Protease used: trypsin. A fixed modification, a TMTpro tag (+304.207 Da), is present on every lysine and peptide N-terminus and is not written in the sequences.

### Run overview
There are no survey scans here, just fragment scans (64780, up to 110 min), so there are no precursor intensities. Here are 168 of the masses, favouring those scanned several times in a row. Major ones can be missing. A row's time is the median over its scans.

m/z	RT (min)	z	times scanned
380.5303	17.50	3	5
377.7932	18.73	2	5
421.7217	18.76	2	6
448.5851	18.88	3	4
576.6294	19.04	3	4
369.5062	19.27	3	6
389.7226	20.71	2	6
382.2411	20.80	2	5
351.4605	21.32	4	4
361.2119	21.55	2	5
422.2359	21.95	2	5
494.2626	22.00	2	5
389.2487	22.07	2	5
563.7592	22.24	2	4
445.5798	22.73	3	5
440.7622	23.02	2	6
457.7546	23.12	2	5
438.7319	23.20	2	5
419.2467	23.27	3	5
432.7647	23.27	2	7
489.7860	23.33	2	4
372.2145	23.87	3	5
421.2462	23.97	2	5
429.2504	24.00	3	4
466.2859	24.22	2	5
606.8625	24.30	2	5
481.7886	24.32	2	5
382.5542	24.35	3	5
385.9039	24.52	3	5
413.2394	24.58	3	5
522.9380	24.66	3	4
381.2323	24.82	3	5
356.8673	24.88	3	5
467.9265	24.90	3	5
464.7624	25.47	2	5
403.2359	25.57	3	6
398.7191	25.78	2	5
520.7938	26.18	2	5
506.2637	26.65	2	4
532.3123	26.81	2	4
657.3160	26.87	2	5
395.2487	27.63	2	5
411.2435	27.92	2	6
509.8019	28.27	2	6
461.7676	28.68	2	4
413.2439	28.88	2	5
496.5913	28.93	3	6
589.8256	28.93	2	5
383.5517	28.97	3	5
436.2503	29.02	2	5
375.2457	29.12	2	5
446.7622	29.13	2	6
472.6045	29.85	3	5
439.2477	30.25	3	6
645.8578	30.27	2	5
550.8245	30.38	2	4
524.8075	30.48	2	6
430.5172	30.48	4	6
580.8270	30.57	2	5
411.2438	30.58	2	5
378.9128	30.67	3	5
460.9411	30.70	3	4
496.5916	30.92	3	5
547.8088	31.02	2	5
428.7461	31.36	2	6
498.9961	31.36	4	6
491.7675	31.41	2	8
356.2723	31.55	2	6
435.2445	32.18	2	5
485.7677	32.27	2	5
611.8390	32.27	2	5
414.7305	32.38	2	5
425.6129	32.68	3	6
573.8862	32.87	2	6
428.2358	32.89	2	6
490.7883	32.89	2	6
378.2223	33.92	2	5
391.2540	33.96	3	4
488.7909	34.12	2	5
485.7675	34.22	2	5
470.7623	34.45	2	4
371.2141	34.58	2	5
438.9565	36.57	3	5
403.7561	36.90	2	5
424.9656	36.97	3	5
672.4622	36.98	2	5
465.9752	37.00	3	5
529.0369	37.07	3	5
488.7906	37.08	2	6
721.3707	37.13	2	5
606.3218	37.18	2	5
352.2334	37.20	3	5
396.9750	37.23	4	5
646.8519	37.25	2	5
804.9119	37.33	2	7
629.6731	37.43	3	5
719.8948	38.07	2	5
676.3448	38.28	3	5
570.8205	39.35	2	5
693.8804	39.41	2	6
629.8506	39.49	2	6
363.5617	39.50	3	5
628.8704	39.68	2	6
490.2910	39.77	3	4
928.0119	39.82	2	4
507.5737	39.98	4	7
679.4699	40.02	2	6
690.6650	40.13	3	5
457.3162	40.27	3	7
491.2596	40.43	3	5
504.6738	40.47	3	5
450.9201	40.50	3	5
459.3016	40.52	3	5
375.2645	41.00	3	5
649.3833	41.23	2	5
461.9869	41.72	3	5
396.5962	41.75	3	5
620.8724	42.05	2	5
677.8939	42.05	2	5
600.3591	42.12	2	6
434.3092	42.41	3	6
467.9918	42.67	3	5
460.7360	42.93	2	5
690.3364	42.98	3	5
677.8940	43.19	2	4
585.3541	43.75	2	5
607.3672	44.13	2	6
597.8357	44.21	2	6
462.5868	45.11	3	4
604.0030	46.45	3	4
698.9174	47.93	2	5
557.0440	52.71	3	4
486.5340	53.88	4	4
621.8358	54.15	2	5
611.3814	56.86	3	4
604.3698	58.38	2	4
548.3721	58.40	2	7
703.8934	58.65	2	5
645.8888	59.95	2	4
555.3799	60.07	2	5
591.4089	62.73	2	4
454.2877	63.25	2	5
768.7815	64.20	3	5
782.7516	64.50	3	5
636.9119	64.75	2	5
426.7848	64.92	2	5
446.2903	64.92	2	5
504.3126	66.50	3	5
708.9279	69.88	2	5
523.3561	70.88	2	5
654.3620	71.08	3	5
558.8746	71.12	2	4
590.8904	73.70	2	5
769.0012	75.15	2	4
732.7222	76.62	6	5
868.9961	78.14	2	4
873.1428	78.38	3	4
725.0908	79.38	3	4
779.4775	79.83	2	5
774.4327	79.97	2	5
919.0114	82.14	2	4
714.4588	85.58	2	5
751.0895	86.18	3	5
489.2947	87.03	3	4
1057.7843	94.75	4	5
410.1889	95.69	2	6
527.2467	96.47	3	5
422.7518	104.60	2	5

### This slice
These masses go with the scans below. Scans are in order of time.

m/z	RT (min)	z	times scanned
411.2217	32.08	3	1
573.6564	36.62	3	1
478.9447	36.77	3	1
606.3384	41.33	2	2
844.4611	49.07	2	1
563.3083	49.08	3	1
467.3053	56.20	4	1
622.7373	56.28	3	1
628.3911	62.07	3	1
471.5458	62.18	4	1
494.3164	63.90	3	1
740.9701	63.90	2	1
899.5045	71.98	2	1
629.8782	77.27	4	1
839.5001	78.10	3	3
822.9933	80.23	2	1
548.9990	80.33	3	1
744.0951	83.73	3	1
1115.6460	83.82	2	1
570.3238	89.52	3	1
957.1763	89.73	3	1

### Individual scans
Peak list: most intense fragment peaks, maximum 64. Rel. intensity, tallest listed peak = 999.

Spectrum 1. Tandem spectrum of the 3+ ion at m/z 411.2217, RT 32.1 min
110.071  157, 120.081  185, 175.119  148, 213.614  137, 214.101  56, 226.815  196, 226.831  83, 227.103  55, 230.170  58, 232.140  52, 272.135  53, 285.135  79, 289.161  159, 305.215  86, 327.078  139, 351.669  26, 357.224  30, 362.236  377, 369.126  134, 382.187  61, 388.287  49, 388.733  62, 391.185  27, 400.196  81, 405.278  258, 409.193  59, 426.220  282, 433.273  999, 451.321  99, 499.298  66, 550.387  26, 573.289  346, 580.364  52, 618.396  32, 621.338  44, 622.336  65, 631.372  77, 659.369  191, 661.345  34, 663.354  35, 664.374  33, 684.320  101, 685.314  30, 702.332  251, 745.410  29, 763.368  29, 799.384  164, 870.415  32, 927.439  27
Explained peaks: 175.119 -> y1 | 289.161 -> y2 | 426.220 -> y3 | 213.614 -> y3^2 | 573.289 -> y4 | 702.332 -> y5 | 351.669 -> y5^2 | 799.384 -> y6 | 400.196 -> y6^2 | 870.415 -> y7 | 362.236 -> b1 | 433.273 -> b2 | 659.369 -> b4 | 272.135 -> y2-17 | 409.193 -> y3-17 | 684.320 -> y5-18 | 405.278 -> a2 | 631.372 -> a4 | 227.103 -> internal-PE | 285.135 -> internal-FH | 110.071 -> immonium H | 120.081 -> immonium F | 305.215 -> cleaved tag
Best hit: GAPEFHNR (near certain)

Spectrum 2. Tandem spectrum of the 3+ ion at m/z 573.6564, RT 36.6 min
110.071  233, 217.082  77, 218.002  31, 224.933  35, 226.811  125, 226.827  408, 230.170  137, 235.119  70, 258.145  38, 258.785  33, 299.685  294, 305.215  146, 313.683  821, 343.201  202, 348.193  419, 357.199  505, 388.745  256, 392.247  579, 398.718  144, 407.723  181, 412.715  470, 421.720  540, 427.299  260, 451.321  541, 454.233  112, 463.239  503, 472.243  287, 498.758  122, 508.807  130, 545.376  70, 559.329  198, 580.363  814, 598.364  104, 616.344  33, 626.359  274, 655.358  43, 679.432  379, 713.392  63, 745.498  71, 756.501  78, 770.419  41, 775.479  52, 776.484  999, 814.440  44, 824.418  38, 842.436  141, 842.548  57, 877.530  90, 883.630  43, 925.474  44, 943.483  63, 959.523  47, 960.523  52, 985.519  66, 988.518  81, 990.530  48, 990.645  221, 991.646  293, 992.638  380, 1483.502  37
Explained peaks: 451.321 -> y1 | 580.363 -> y2 | 679.432 -> y3 | 776.484 -> y4 | 388.745 -> y4^2 | 877.530 -> y5 | 392.247 -> b1 | 626.359 -> b3 | 313.683 -> b3^2 | 713.392 -> b4 | 357.199 -> b4^2 | 842.436 -> b5 | 421.720 -> b5^2 | 943.483 -> b6 | 472.243 -> b6^2 | 655.358 -> y9-18^2 | 348.193 -> b4-18^2 | 824.418 -> b5-18 | 412.715 -> b5-18^2 | 925.474 -> b6-18 | 463.239 -> b6-18^2 | 598.364 -> a3 | 814.440 -> a5 | 217.082 -> internal-SE | 235.119 -> internal-PH | 110.071 -> immonium H | 305.215 -> cleaved tag
Best hit: SPHSETPVEK (near certain)

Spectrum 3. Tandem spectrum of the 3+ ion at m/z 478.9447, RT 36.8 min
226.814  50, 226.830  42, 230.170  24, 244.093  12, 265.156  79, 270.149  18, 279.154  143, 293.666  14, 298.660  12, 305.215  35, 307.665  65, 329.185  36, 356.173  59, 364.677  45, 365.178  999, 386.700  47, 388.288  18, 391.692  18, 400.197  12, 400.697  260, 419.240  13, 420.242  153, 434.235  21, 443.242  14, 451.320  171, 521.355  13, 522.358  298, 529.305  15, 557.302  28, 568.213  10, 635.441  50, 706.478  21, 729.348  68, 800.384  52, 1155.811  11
Explained peaks: 451.320 -> y1 | 522.358 -> y2 | 635.441 -> y3 | 706.478 -> y4 | 420.242 -> b1 | 557.302 -> b2 | 279.154 -> b2^2 | 307.665 -> b3^2 | 729.348 -> b4 | 365.178 -> b4^2 | 800.384 -> b5 | 400.697 -> b5^2 | 270.149 -> b2-18^2 | 298.660 -> b3-18^2 | 356.173 -> b4-18^2 | 391.692 -> b5-18^2 | 529.305 -> a2 | 244.093 -> internal-GDA | 305.215 -> cleaved tag
Best hit: DHGDAIAK (near certain)

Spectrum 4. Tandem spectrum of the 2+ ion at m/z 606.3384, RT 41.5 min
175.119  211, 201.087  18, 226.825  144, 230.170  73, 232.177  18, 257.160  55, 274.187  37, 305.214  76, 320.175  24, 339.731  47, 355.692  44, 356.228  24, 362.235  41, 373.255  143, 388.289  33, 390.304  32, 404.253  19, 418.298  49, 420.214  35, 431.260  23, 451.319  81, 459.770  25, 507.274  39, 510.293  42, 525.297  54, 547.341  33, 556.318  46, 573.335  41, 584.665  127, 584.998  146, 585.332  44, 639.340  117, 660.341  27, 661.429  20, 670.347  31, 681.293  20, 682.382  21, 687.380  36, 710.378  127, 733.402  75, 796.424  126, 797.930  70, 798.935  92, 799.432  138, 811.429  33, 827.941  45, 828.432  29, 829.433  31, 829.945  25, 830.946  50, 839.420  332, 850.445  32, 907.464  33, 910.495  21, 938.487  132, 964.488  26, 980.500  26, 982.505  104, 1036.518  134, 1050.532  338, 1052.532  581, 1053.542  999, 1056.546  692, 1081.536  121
Explained peaks: 175.119 -> y1 | 274.187 -> y2 | 373.255 -> y3 | 573.335 -> y5 | 687.380 -> y6 | 850.445 -> y7 | 362.235 -> b1 | 525.297 -> b2 | 639.340 -> b3 | 710.378 -> b4 | 839.420 -> b5 | 938.487 -> b6 | 257.160 -> y2-17 | 356.228 -> y3-17 | 670.347 -> y6-17 | 682.382 -> a4 | 811.429 -> a5 | 910.495 -> a6 | 305.214 -> cleaved tag
Best hit: GYNAEVVR (near certain)

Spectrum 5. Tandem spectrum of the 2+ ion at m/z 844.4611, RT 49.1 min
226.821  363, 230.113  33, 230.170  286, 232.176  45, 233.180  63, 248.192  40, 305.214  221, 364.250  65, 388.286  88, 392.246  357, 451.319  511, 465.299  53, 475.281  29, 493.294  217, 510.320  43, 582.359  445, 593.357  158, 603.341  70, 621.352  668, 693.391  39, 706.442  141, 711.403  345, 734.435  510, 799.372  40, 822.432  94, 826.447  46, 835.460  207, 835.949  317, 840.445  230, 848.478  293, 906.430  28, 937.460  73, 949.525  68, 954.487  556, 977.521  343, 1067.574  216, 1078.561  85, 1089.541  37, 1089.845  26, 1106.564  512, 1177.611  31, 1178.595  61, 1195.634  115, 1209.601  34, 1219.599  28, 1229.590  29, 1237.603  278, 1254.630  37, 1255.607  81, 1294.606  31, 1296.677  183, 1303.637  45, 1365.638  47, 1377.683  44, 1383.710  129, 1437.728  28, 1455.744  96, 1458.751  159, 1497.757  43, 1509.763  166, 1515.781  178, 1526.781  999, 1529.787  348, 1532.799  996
Explained peaks: 451.319 -> y1 | 582.359 -> y2 | 711.403 -> y3 | 840.445 -> y4 | 954.487 -> y5 | 1067.574 -> y6 | 1195.634 -> y7 | 1296.677 -> y8 | 392.246 -> b1 | 493.294 -> b2 | 621.352 -> b3 | 734.435 -> b4 | 848.478 -> b5 | 977.521 -> b6 | 1106.564 -> b7 | 1237.603 -> b8 | 693.391 -> y3-18 | 822.432 -> y4-18 | 937.460 -> y5-17 | 1177.611 -> y7-18 | 1178.595 -> y7-17 | 475.281 -> b2-18 | 603.341 -> b3-18 | 1089.541 -> b7-17 | 1219.599 -> b8-18 | 364.250 -> a1 | 465.299 -> a2 | 593.357 -> a3 | 706.442 -> a4 | 949.525 -> a6 | 835.460 -> parent-18^2 | 835.949 -> parent-17^2 | 230.113 -> internal-TQ | 305.214 -> cleaved tag
Best hit: STQINEEMK (near certain)

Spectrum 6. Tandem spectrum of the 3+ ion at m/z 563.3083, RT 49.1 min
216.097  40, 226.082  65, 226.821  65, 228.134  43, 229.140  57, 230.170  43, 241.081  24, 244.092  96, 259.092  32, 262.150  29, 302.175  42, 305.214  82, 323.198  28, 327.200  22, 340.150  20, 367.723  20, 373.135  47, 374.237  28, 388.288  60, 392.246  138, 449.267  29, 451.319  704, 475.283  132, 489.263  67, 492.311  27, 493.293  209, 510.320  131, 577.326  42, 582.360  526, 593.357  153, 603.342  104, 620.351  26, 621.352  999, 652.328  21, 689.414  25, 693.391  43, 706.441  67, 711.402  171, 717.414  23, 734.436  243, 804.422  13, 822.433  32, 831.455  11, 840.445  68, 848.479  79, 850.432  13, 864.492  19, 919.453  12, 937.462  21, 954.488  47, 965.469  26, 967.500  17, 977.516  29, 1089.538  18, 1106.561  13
Same neutral mass as scan 5, in a different charge state and at about the same time. The peaks in common include scan 5's b5, b6, b7, y1, y2, y3, y4 and y5.
Explained peaks: 451.319 -> y1 | 582.360 -> y2 | 711.402 -> y3 | 840.445 -> y4 | 954.488 -> y5 | 392.246 -> b1 | 493.293 -> b2 | 621.352 -> b3 | 734.436 -> b4 | 848.479 -> b5 | 977.516 -> b6 | 1106.561 -> b7 | 693.391 -> y3-18 | 822.433 -> y4-18 | 937.462 -> y5-17 | 475.283 -> b2-18 | 603.342 -> b3-18 | 717.414 -> b4-17 | 831.455 -> b5-17 | 1089.538 -> b7-17 | 593.357 -> a3 | 706.441 -> a4 | 216.097 -> internal-NE-28 | 226.082 -> internal-NE-18 | 228.134 -> internal-IN | 241.081 -> internal-EE-18 | 244.092 -> internal-NE | 259.092 -> internal-EE | 373.135 -> internal-NEE | 305.214 -> cleaved tag
Best hit: STQINEEMK (near certain)

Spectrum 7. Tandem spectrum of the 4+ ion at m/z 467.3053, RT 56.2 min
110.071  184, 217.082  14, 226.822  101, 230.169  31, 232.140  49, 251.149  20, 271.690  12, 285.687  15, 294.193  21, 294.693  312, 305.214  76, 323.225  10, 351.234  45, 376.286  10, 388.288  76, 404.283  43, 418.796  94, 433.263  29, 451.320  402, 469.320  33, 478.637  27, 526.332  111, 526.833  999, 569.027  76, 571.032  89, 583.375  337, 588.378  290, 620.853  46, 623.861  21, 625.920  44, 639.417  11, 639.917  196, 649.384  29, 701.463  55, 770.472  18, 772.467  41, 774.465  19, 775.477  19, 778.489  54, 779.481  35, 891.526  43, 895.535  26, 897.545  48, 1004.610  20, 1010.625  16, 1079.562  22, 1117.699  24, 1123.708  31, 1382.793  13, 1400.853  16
Explained peaks: 451.320 -> y1 | 588.378 -> y2 | 294.693 -> y2^2 | 701.463 -> y3 | 351.234 -> y3^2 | 404.283 -> b1 | 418.796 -> b2^2 | 469.320 -> b3^2 | 526.833 -> b4^2 | 583.375 -> b5^2 | 639.917 -> b6^2 | 376.286 -> a1 | 217.082 -> internal-TD | 251.149 -> internal-LH | 649.384 -> internal-KTD | 110.071 -> immonium H | 305.214 -> cleaved tag
Best hit: VKTDILHK (near certain)

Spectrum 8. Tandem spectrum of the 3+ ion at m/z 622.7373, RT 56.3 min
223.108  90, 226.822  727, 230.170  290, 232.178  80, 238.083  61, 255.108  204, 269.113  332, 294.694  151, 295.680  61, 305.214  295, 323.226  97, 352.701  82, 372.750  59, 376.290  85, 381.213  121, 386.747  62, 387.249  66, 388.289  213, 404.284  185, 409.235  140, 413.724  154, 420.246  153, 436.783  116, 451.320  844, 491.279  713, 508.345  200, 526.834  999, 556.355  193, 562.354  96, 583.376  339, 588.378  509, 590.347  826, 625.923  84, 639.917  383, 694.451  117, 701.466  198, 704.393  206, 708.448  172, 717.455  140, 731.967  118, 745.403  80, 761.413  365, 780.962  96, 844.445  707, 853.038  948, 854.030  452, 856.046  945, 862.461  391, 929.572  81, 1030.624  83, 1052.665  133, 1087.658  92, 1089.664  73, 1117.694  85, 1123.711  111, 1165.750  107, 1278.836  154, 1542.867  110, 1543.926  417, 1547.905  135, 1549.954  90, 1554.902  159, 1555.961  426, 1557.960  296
The same neutral mass as scan 7, in a different charge state and at about the same time. Recurring here: that scan's b1, b4^2, b5^2, b6^2, y1, y2, y2^2 and y3.
Explained peaks: 451.320 -> y1 | 588.378 -> y2 | 294.694 -> y2^2 | 701.466 -> y3 | 929.572 -> y5 | 1030.624 -> y6 | 731.967 -> y7^2 | 404.284 -> b1 | 1052.665 -> b4 | 526.834 -> b4^2 | 1165.750 -> b5 | 583.376 -> b5^2 | 1278.836 -> b6 | 639.917 -> b6^2 | 708.448 -> b7^2 | 376.290 -> a1 | 305.214 -> cleaved tag
Best hit: VKTDILHK (near certain)

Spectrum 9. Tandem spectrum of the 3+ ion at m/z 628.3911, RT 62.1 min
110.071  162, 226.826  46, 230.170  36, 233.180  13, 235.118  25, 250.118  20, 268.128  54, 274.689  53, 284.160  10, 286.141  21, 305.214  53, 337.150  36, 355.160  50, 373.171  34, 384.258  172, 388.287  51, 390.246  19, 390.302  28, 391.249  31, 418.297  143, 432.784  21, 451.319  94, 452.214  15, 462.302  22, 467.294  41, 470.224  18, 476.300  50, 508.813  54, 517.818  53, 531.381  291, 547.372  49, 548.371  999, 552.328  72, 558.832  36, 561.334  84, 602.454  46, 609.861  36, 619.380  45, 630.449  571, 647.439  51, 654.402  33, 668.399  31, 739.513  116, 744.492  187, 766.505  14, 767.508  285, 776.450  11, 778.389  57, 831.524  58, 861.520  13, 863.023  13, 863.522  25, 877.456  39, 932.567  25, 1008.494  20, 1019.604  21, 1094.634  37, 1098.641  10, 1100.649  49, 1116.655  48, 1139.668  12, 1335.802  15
Explained peaks: 451.319 -> y1 | 548.371 -> y2 | 274.689 -> y2^2 | 647.439 -> y3 | 744.492 -> y4 | 831.524 -> y5 | 932.567 -> y6 | 1019.604 -> y7 | 1116.655 -> y8 | 558.832 -> y8^2 | 418.297 -> b1 | 531.381 -> b2 | 630.449 -> b3 | 767.508 -> b4 | 384.258 -> b4^2 | 432.784 -> b5^2 | 476.300 -> b6^2 | 1139.668 -> b8 | 1335.802 -> b10 | 668.399 -> b10^2 | 1098.641 -> y8-18 | 467.294 -> b6-18^2 | 517.818 -> b7-18^2 | 561.334 -> b8-18^2 | 609.861 -> b9-18^2 | 390.302 -> a1 | 602.454 -> a3 | 739.513 -> a4 | 235.118 -> internal-HP | 268.128 -> internal-PST-18 | 284.160 -> internal-SPV | 286.141 -> internal-PST | 373.171 -> internal-PSTS | 470.224 -> internal-PSTSP | 110.071 -> immonium H | 305.214 -> cleaved tag
Best hit: LLVHPSTSPVPK (near certain)

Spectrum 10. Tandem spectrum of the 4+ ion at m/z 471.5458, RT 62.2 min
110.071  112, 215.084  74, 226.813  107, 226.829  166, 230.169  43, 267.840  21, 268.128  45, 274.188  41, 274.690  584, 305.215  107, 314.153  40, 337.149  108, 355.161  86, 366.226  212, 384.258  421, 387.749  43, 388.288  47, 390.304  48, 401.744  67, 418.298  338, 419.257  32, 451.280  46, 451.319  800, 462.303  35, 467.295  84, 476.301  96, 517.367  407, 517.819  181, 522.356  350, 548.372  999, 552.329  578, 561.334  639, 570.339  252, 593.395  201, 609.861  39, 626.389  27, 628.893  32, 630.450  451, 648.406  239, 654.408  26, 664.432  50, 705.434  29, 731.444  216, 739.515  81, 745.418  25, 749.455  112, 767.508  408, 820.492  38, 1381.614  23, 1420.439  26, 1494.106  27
Same neutral mass as scan 9, in a different charge state and at about the same time. Shared peaks include that scan's b1, b3, b4, b4^2, b6^2, y1, y2 and y2^2.
Explained peaks: 451.319 -> y1 | 548.372 -> y2 | 274.690 -> y2^2 | 418.298 -> b1 | 630.450 -> b3 | 767.508 -> b4 | 384.258 -> b4^2 | 476.301 -> b6^2 | 570.339 -> b8^2 | 517.819 -> b7-18^2 | 561.334 -> b8-18^2 | 609.861 -> b9-18^2 | 390.304 -> a1 | 739.515 -> a4 | 110.071 -> immonium H | 305.215 -> cleaved tag
Best hit: LLVHPSTSPVPK (very likely); else LVLHPSTSPVPK (long shot)
The order of two neighbouring residues is in doubt.
Another precursor seems to contribute: IVMTAAAK, 3+, precursor 471.63. Ions: 517.367 -> b2 | 522.356 -> y2 | 593.395 -> y3 | 648.406 -> b3 | 664.432 -> y4 | 749.455 -> b4 | 820.492 -> b5

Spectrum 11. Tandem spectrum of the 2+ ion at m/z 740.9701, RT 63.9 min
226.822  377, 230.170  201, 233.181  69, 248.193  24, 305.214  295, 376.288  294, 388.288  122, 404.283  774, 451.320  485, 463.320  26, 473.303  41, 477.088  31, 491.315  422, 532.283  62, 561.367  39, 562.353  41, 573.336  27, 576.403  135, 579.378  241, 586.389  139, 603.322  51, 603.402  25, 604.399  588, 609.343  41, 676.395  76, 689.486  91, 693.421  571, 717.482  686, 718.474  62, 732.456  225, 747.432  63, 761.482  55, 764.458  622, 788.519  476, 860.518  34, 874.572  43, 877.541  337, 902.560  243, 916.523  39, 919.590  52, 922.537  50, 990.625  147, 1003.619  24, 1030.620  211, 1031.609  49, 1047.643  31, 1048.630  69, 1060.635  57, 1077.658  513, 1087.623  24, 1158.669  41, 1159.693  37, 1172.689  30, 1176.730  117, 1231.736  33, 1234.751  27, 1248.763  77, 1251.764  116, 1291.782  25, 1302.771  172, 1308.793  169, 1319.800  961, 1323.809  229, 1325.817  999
Explained peaks: 451.320 -> y1 | 579.378 -> y2 | 693.421 -> y3 | 764.458 -> y4 | 877.541 -> y5 | 990.625 -> y6 | 1077.658 -> y7 | 404.283 -> b1 | 491.315 -> b2 | 604.399 -> b3 | 717.482 -> b4 | 788.519 -> b5 | 902.560 -> b6 | 1030.620 -> b7 | 561.367 -> y2-18 | 562.353 -> y2-17 | 676.395 -> y3-17 | 747.432 -> y4-17 | 860.518 -> y5-17 | 1060.635 -> y7-17 | 473.303 -> b2-18 | 586.389 -> b3-18 | 376.288 -> a1 | 463.320 -> a2 | 576.403 -> a3 | 689.486 -> a4 | 874.572 -> a6 | 732.456 -> parent-17^2 | 305.214 -> cleaved tag
Best hit: VSLLANQK (near certain)

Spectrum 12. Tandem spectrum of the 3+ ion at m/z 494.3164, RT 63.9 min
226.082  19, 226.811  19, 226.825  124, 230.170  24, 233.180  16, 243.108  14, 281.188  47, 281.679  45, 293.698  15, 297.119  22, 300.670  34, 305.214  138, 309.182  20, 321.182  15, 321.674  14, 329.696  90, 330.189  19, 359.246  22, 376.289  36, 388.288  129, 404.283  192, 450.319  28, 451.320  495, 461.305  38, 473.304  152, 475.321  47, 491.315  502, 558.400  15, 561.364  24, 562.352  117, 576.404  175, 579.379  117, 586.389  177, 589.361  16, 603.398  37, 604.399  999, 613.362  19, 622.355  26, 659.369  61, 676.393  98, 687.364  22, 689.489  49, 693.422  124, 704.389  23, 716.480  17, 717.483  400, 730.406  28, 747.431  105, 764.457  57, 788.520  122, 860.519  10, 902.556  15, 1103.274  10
Same neutral mass as scan 11, in a different charge state and at about the same time. The peaks in common include scan 11's b3, b4, b5, b6, y1, y2, y3 and y4.
Explained peaks: 451.320 -> y1 | 579.379 -> y2 | 693.422 -> y3 | 764.457 -> y4 | 404.283 -> b1 | 491.315 -> b2 | 604.399 -> b3 | 717.483 -> b4 | 788.520 -> b5 | 902.556 -> b6 | 561.364 -> y2-18 | 562.352 -> y2-17 | 281.679 -> y2-17^2 | 676.393 -> y3-17 | 747.431 -> y4-17 | 860.519 -> y5-17 | 473.304 -> b2-18 | 586.389 -> b3-18 | 376.289 -> a1 | 576.404 -> a3 | 689.489 -> a4 | 243.108 -> internal-NQ | 305.214 -> cleaved tag
Best hit: VSLLANQK (near certain)

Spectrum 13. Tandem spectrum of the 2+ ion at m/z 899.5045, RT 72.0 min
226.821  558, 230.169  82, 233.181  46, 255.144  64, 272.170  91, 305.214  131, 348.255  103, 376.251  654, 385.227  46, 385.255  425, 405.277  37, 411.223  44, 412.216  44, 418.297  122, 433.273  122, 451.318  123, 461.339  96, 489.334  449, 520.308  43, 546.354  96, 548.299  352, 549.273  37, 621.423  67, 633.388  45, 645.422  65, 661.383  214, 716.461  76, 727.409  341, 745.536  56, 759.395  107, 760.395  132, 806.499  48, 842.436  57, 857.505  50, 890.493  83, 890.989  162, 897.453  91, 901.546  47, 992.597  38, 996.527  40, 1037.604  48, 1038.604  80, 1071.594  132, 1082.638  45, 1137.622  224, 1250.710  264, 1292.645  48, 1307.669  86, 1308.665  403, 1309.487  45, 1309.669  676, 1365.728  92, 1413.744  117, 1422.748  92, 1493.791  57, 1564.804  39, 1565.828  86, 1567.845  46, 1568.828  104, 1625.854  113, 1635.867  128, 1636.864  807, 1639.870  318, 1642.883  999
Explained peaks: 272.170 -> y2 | 385.255 -> y3 | 727.409 -> y6 | 842.436 -> y7 | 1137.622 -> y10 | 1250.710 -> y11 | 1365.728 -> y12 | 433.273 -> b1 | 548.299 -> b2 | 661.383 -> b3 | 857.505 -> b5 | 1071.594 -> b7 | 1413.744 -> b10 | 255.144 -> y2-17 | 405.277 -> a1 | 520.308 -> a2 | 633.388 -> a3 | 890.493 -> parent-18^2 | 890.989 -> parent-17^2 | 411.223 -> internal-PVVD | 305.214 -> cleaved tag
Best hit: QDLPVVDQVDIPR (near certain)

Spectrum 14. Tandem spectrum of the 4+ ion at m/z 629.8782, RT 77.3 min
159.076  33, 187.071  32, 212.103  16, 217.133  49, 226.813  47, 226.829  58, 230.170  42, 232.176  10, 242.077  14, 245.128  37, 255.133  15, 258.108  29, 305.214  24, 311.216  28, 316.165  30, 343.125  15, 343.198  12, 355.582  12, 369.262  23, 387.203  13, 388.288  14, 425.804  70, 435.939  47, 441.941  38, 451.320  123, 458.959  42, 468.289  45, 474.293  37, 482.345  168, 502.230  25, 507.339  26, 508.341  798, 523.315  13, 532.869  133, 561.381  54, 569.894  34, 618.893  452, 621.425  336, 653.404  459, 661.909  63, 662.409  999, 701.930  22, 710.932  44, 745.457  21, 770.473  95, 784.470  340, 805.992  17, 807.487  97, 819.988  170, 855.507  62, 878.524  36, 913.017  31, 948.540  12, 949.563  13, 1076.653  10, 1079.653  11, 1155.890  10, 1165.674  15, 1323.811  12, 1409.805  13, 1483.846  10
Explained peaks: 451.320 -> y1 | 508.341 -> y2 | 621.425 -> y3 | 311.216 -> y3^2 | 807.487 -> y5 | 878.524 -> y6 | 949.563 -> y7 | 369.262 -> b1^2 | 425.804 -> b2^2 | 482.345 -> b3^2 | 532.869 -> b4^2 | 561.381 -> b5^2 | 618.893 -> b6^2 | 1323.811 -> b7 | 662.409 -> b7^2 | 710.932 -> b8^2 | 784.470 -> b9^2 | 819.988 -> b10^2 | 855.507 -> b11^2 | 913.017 -> b12^2 | 948.540 -> b13^2 | 653.404 -> b7-18^2 | 701.930 -> b8-18^2 | 159.076 -> internal-TG | 187.071 -> internal-AN(deam) | 217.133 -> internal-PF-28 | 245.128 -> internal-PF | 258.108 -> internal-AAN(deam) | 316.165 -> internal-PFA | 387.203 -> internal-PFAA | 502.230 -> internal-PFAAN(deam) | 305.214 -> cleaved tag
Best hit: KLLTGDSPFAAN(deam)ALGK (near certain)

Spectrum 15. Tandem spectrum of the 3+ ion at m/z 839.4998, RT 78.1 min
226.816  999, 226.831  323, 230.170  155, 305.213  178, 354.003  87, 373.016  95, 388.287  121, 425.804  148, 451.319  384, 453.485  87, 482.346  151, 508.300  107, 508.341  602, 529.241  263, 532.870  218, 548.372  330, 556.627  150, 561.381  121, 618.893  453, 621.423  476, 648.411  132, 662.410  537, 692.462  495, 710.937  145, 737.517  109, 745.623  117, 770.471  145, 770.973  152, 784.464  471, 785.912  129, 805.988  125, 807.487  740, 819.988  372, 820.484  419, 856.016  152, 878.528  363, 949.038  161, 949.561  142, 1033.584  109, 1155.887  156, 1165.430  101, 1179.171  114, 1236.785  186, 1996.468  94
The same neutral mass as scan 14, at another charge. Shared peaks include that scan's b9^2, b10^2, y1, y2, y3, y5, y6 and y7.
Explained peaks: 451.319 -> y1 | 508.341 -> y2 | 621.423 -> y3 | 692.462 -> y4 | 807.487 -> y5 | 878.528 -> y6 | 949.561 -> y7 | 737.517 -> b1 | 425.804 -> b2^2 | 482.346 -> b3^2 | 532.870 -> b4^2 | 561.381 -> b5^2 | 1236.785 -> b6 | 618.893 -> b6^2 | 662.410 -> b7^2 | 710.937 -> b8^2 | 784.464 -> b9^2 | 819.988 -> b10^2 | 1033.584 -> b15^2 | 305.213 -> cleaved tag | 820.484 -> b10^2 iso1
Best hit: KLLTGDSPFAAN(deam)ALGK (near certain)

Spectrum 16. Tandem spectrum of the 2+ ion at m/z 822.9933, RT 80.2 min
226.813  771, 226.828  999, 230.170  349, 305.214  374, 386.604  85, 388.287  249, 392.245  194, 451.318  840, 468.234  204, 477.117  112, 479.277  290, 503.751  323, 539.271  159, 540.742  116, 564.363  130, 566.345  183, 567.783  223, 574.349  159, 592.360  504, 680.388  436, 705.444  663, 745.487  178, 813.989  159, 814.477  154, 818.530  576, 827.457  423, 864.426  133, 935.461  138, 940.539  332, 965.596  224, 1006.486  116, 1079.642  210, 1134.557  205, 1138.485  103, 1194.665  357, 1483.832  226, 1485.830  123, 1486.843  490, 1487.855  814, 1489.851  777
Explained peaks: 451.318 -> y1 | 566.345 -> y2 | 680.388 -> y3 | 827.457 -> y4 | 940.539 -> y5 | 392.245 -> b1 | 479.277 -> b2 | 592.360 -> b3 | 705.444 -> b4 | 818.530 -> b5 | 965.596 -> b6 | 1079.642 -> b7 | 1194.665 -> b8 | 574.349 -> b3-18 | 564.363 -> a3 | 813.989 -> parent-18^2 | 814.477 -> parent-17^2 | 305.214 -> cleaved tag
Best hit: SSLLLFNDK (near certain)

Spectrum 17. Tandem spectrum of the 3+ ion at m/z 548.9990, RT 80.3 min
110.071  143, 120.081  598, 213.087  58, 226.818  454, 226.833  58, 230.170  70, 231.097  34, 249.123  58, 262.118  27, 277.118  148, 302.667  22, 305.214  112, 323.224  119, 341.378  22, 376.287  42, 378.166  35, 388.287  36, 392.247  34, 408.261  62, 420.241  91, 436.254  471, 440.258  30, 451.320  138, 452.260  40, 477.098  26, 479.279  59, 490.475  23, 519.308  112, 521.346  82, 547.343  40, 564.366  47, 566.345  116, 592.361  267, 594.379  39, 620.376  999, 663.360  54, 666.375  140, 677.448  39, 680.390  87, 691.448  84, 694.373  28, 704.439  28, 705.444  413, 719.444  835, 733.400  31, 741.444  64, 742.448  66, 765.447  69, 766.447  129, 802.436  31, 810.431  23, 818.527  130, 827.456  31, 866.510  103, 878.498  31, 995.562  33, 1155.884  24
The same neutral mass as scan 16, in a different charge state and at about the same time. The peaks in common include scan 16's b2, b3, b4, b5, y1, y2, y3 and y4.
Explained peaks: 451.320 -> y1 | 566.345 -> y2 | 680.390 -> y3 | 827.456 -> y4 | 392.247 -> b1 | 479.279 -> b2 | 592.361 -> b3 | 705.444 -> b4 | 818.527 -> b5 | 663.360 -> y3-17 | 810.431 -> y4-17 | 564.366 -> a3 | 677.448 -> a4 | 120.081 -> immonium F | 305.214 -> cleaved tag
Best hit: SSLLLFNDK (near certain)

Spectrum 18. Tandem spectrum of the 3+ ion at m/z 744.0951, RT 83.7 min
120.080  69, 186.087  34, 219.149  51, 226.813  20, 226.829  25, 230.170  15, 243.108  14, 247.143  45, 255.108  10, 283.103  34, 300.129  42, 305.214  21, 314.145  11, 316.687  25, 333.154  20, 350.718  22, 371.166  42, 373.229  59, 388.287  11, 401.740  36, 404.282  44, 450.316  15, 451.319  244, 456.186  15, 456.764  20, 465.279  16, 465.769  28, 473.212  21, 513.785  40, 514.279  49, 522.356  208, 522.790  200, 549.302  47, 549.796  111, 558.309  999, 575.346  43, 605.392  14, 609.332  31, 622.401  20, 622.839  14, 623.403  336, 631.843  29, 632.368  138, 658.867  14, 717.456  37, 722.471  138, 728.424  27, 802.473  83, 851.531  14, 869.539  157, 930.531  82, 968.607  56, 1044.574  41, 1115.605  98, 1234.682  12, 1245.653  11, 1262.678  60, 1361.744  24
Explained peaks: 451.319 -> y1 | 522.356 -> y2 | 623.403 -> y3 | 722.471 -> y4 | 869.539 -> y5 | 968.607 -> y6 | 404.282 -> b1 | 575.346 -> b3 | 632.368 -> b4 | 802.473 -> b6 | 930.531 -> b7 | 1044.574 -> b8 | 1115.605 -> b9 | 1262.678 -> b10 | 1361.744 -> b11 | 605.392 -> y3-18 | 851.531 -> y5-18 | 728.424 -> b5-17 | 1245.653 -> b10-17 | 1234.682 -> a10 | 186.087 -> internal-GQ | 219.149 -> internal-FV-28 | 243.108 -> internal-QN | 247.143 -> internal-FV | 300.129 -> internal-GQN | 314.145 -> internal-QNA | 333.154 -> internal-NAF | 371.166 -> internal-GQNA | 120.080 -> immonium F | 305.214 -> cleaved tag
Best hit: VGNGIGQNAFVFVTAK (very likely)

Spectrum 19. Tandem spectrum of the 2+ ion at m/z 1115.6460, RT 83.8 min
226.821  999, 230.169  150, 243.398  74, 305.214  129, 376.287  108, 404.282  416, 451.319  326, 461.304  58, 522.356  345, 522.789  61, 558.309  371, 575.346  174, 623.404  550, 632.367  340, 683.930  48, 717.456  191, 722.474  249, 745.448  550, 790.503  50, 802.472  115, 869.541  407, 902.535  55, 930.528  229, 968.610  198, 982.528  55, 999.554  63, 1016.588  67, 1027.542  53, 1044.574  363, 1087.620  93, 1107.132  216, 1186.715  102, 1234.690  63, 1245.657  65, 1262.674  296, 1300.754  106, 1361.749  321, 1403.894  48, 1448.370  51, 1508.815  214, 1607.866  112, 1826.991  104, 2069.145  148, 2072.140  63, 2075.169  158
Same neutral mass as scan 18, at another charge and at about the same time. The peaks in common include scan 18's b10, b11, y1, y2, y3, y4, y5 and y6.
Explained peaks: 451.319 -> y1 | 522.356 -> y2 | 623.404 -> y3 | 722.474 -> y4 | 869.541 -> y5 | 968.610 -> y6 | 1186.715 -> y8 | 1300.754 -> y9 | 1826.991 -> y15 | 404.282 -> b1 | 461.304 -> b2 | 575.346 -> b3 | 632.367 -> b4 | 745.448 -> b5 | 802.472 -> b6 | 930.528 -> b7 | 1044.574 -> b8 | 1262.674 -> b10 | 1361.749 -> b11 | 1508.815 -> b12 | 1027.542 -> b8-17 | 1245.657 -> b10-17 | 376.287 -> a1 | 717.456 -> a5 | 902.535 -> a7 | 1234.690 -> a10 | 1107.132 -> parent-17^2 | 305.214 -> cleaved tag
Best hit: VGNGIGQNAFVFVTAK (near certain)

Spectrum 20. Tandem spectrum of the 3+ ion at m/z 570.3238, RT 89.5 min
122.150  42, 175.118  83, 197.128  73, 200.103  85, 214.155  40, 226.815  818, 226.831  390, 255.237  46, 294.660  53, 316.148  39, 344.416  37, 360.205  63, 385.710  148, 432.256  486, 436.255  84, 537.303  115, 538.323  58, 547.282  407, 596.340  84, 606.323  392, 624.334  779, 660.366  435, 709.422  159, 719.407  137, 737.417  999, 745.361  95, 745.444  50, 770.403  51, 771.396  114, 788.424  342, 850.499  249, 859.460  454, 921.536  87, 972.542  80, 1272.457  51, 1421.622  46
Explained peaks: 175.118 -> y1 | 432.256 -> y4 | 547.282 -> y5 | 660.366 -> y6 | 788.424 -> y7 | 859.460 -> y8 | 972.542 -> y9 | 436.255 -> b1 | 537.303 -> b2 | 624.334 -> b3 | 737.417 -> b4 | 850.499 -> b5 | 921.536 -> b6 | 771.396 -> y7-17 | 385.710 -> y7-18^2 | 606.323 -> b3-18 | 719.407 -> b4-18 | 596.340 -> a3 | 709.422 -> a4 | 200.103 -> internal-AQ | 316.148 -> internal-IDS
Best hit: MTSLLAQIDSLGR (near certain)

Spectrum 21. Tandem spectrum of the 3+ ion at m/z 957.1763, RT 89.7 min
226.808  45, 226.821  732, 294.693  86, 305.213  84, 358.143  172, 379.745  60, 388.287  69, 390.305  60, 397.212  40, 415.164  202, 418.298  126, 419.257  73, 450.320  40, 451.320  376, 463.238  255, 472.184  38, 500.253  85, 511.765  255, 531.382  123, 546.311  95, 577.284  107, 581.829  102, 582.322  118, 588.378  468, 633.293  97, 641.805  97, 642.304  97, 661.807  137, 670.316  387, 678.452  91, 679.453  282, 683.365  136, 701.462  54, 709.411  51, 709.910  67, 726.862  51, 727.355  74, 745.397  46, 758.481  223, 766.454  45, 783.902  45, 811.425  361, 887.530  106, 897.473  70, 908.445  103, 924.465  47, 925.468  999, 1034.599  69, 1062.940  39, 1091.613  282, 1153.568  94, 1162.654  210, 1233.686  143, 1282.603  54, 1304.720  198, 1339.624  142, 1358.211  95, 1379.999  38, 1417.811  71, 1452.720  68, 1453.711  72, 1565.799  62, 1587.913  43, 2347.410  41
Explained peaks: 451.320 -> y1 | 588.378 -> y2 | 294.693 -> y2^2 | 701.462 -> y3 | 758.481 -> y4 | 379.745 -> y4^2 | 887.530 -> y5 | 1034.599 -> y6 | 1091.613 -> y7 | 546.311 -> y7^2 | 1162.654 -> y8 | 581.829 -> y8^2 | 1233.686 -> y9 | 1304.720 -> y10 | 1417.811 -> y11 | 709.411 -> y11^2 | 1587.913 -> y13 | 419.257 -> b1 | 582.322 -> b2 | 683.365 -> b3 | 811.425 -> b4 | 925.468 -> b5 | 1153.568 -> b7 | 1282.603 -> b8 | 1339.624 -> b9 | 1452.720 -> b10 | 1565.799 -> b11 | 908.445 -> b5-17 | 897.473 -> a5 | 358.143 -> internal-PME | 415.164 -> internal-PMEG | 472.184 -> internal-NPME | 305.213 -> cleaved tag | 709.910 -> y11^2 iso1 | 1453.711 -> b10 iso1
Best hit: NYTQNPMEGLLAAAGFEGLHK (near certain)

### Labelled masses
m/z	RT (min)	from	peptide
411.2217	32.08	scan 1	GAPEFHNR
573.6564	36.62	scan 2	SPHSETPVEK
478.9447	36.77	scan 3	DHGDAIAK
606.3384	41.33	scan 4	GYNAEVVR
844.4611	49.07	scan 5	STQINEEMK
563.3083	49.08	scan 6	STQINEEMK
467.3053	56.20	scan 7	VKTDILHK
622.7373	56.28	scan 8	VKTDILHK
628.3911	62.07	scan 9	LLVHPSTSPVPK
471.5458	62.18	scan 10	LLVHPSTSPVPK
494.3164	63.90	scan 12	VSLLANQK
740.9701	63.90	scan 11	VSLLANQK
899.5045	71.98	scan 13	QDLPVVDQVDIPR
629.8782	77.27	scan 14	KLLTGDSPFAAN(deam)ALGK
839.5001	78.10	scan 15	KLLTGDSPFAAN(deam)ALGK
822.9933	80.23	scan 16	SSLLLFNDK
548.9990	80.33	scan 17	SSLLLFNDK
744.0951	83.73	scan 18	VGNGIGQNAFVFVTAK
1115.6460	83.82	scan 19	VGNGIGQNAFVFVTAK
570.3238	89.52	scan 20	MTSLLAQIDSLGR
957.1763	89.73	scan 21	NYTQNPMEGLLAAAGFEGLHK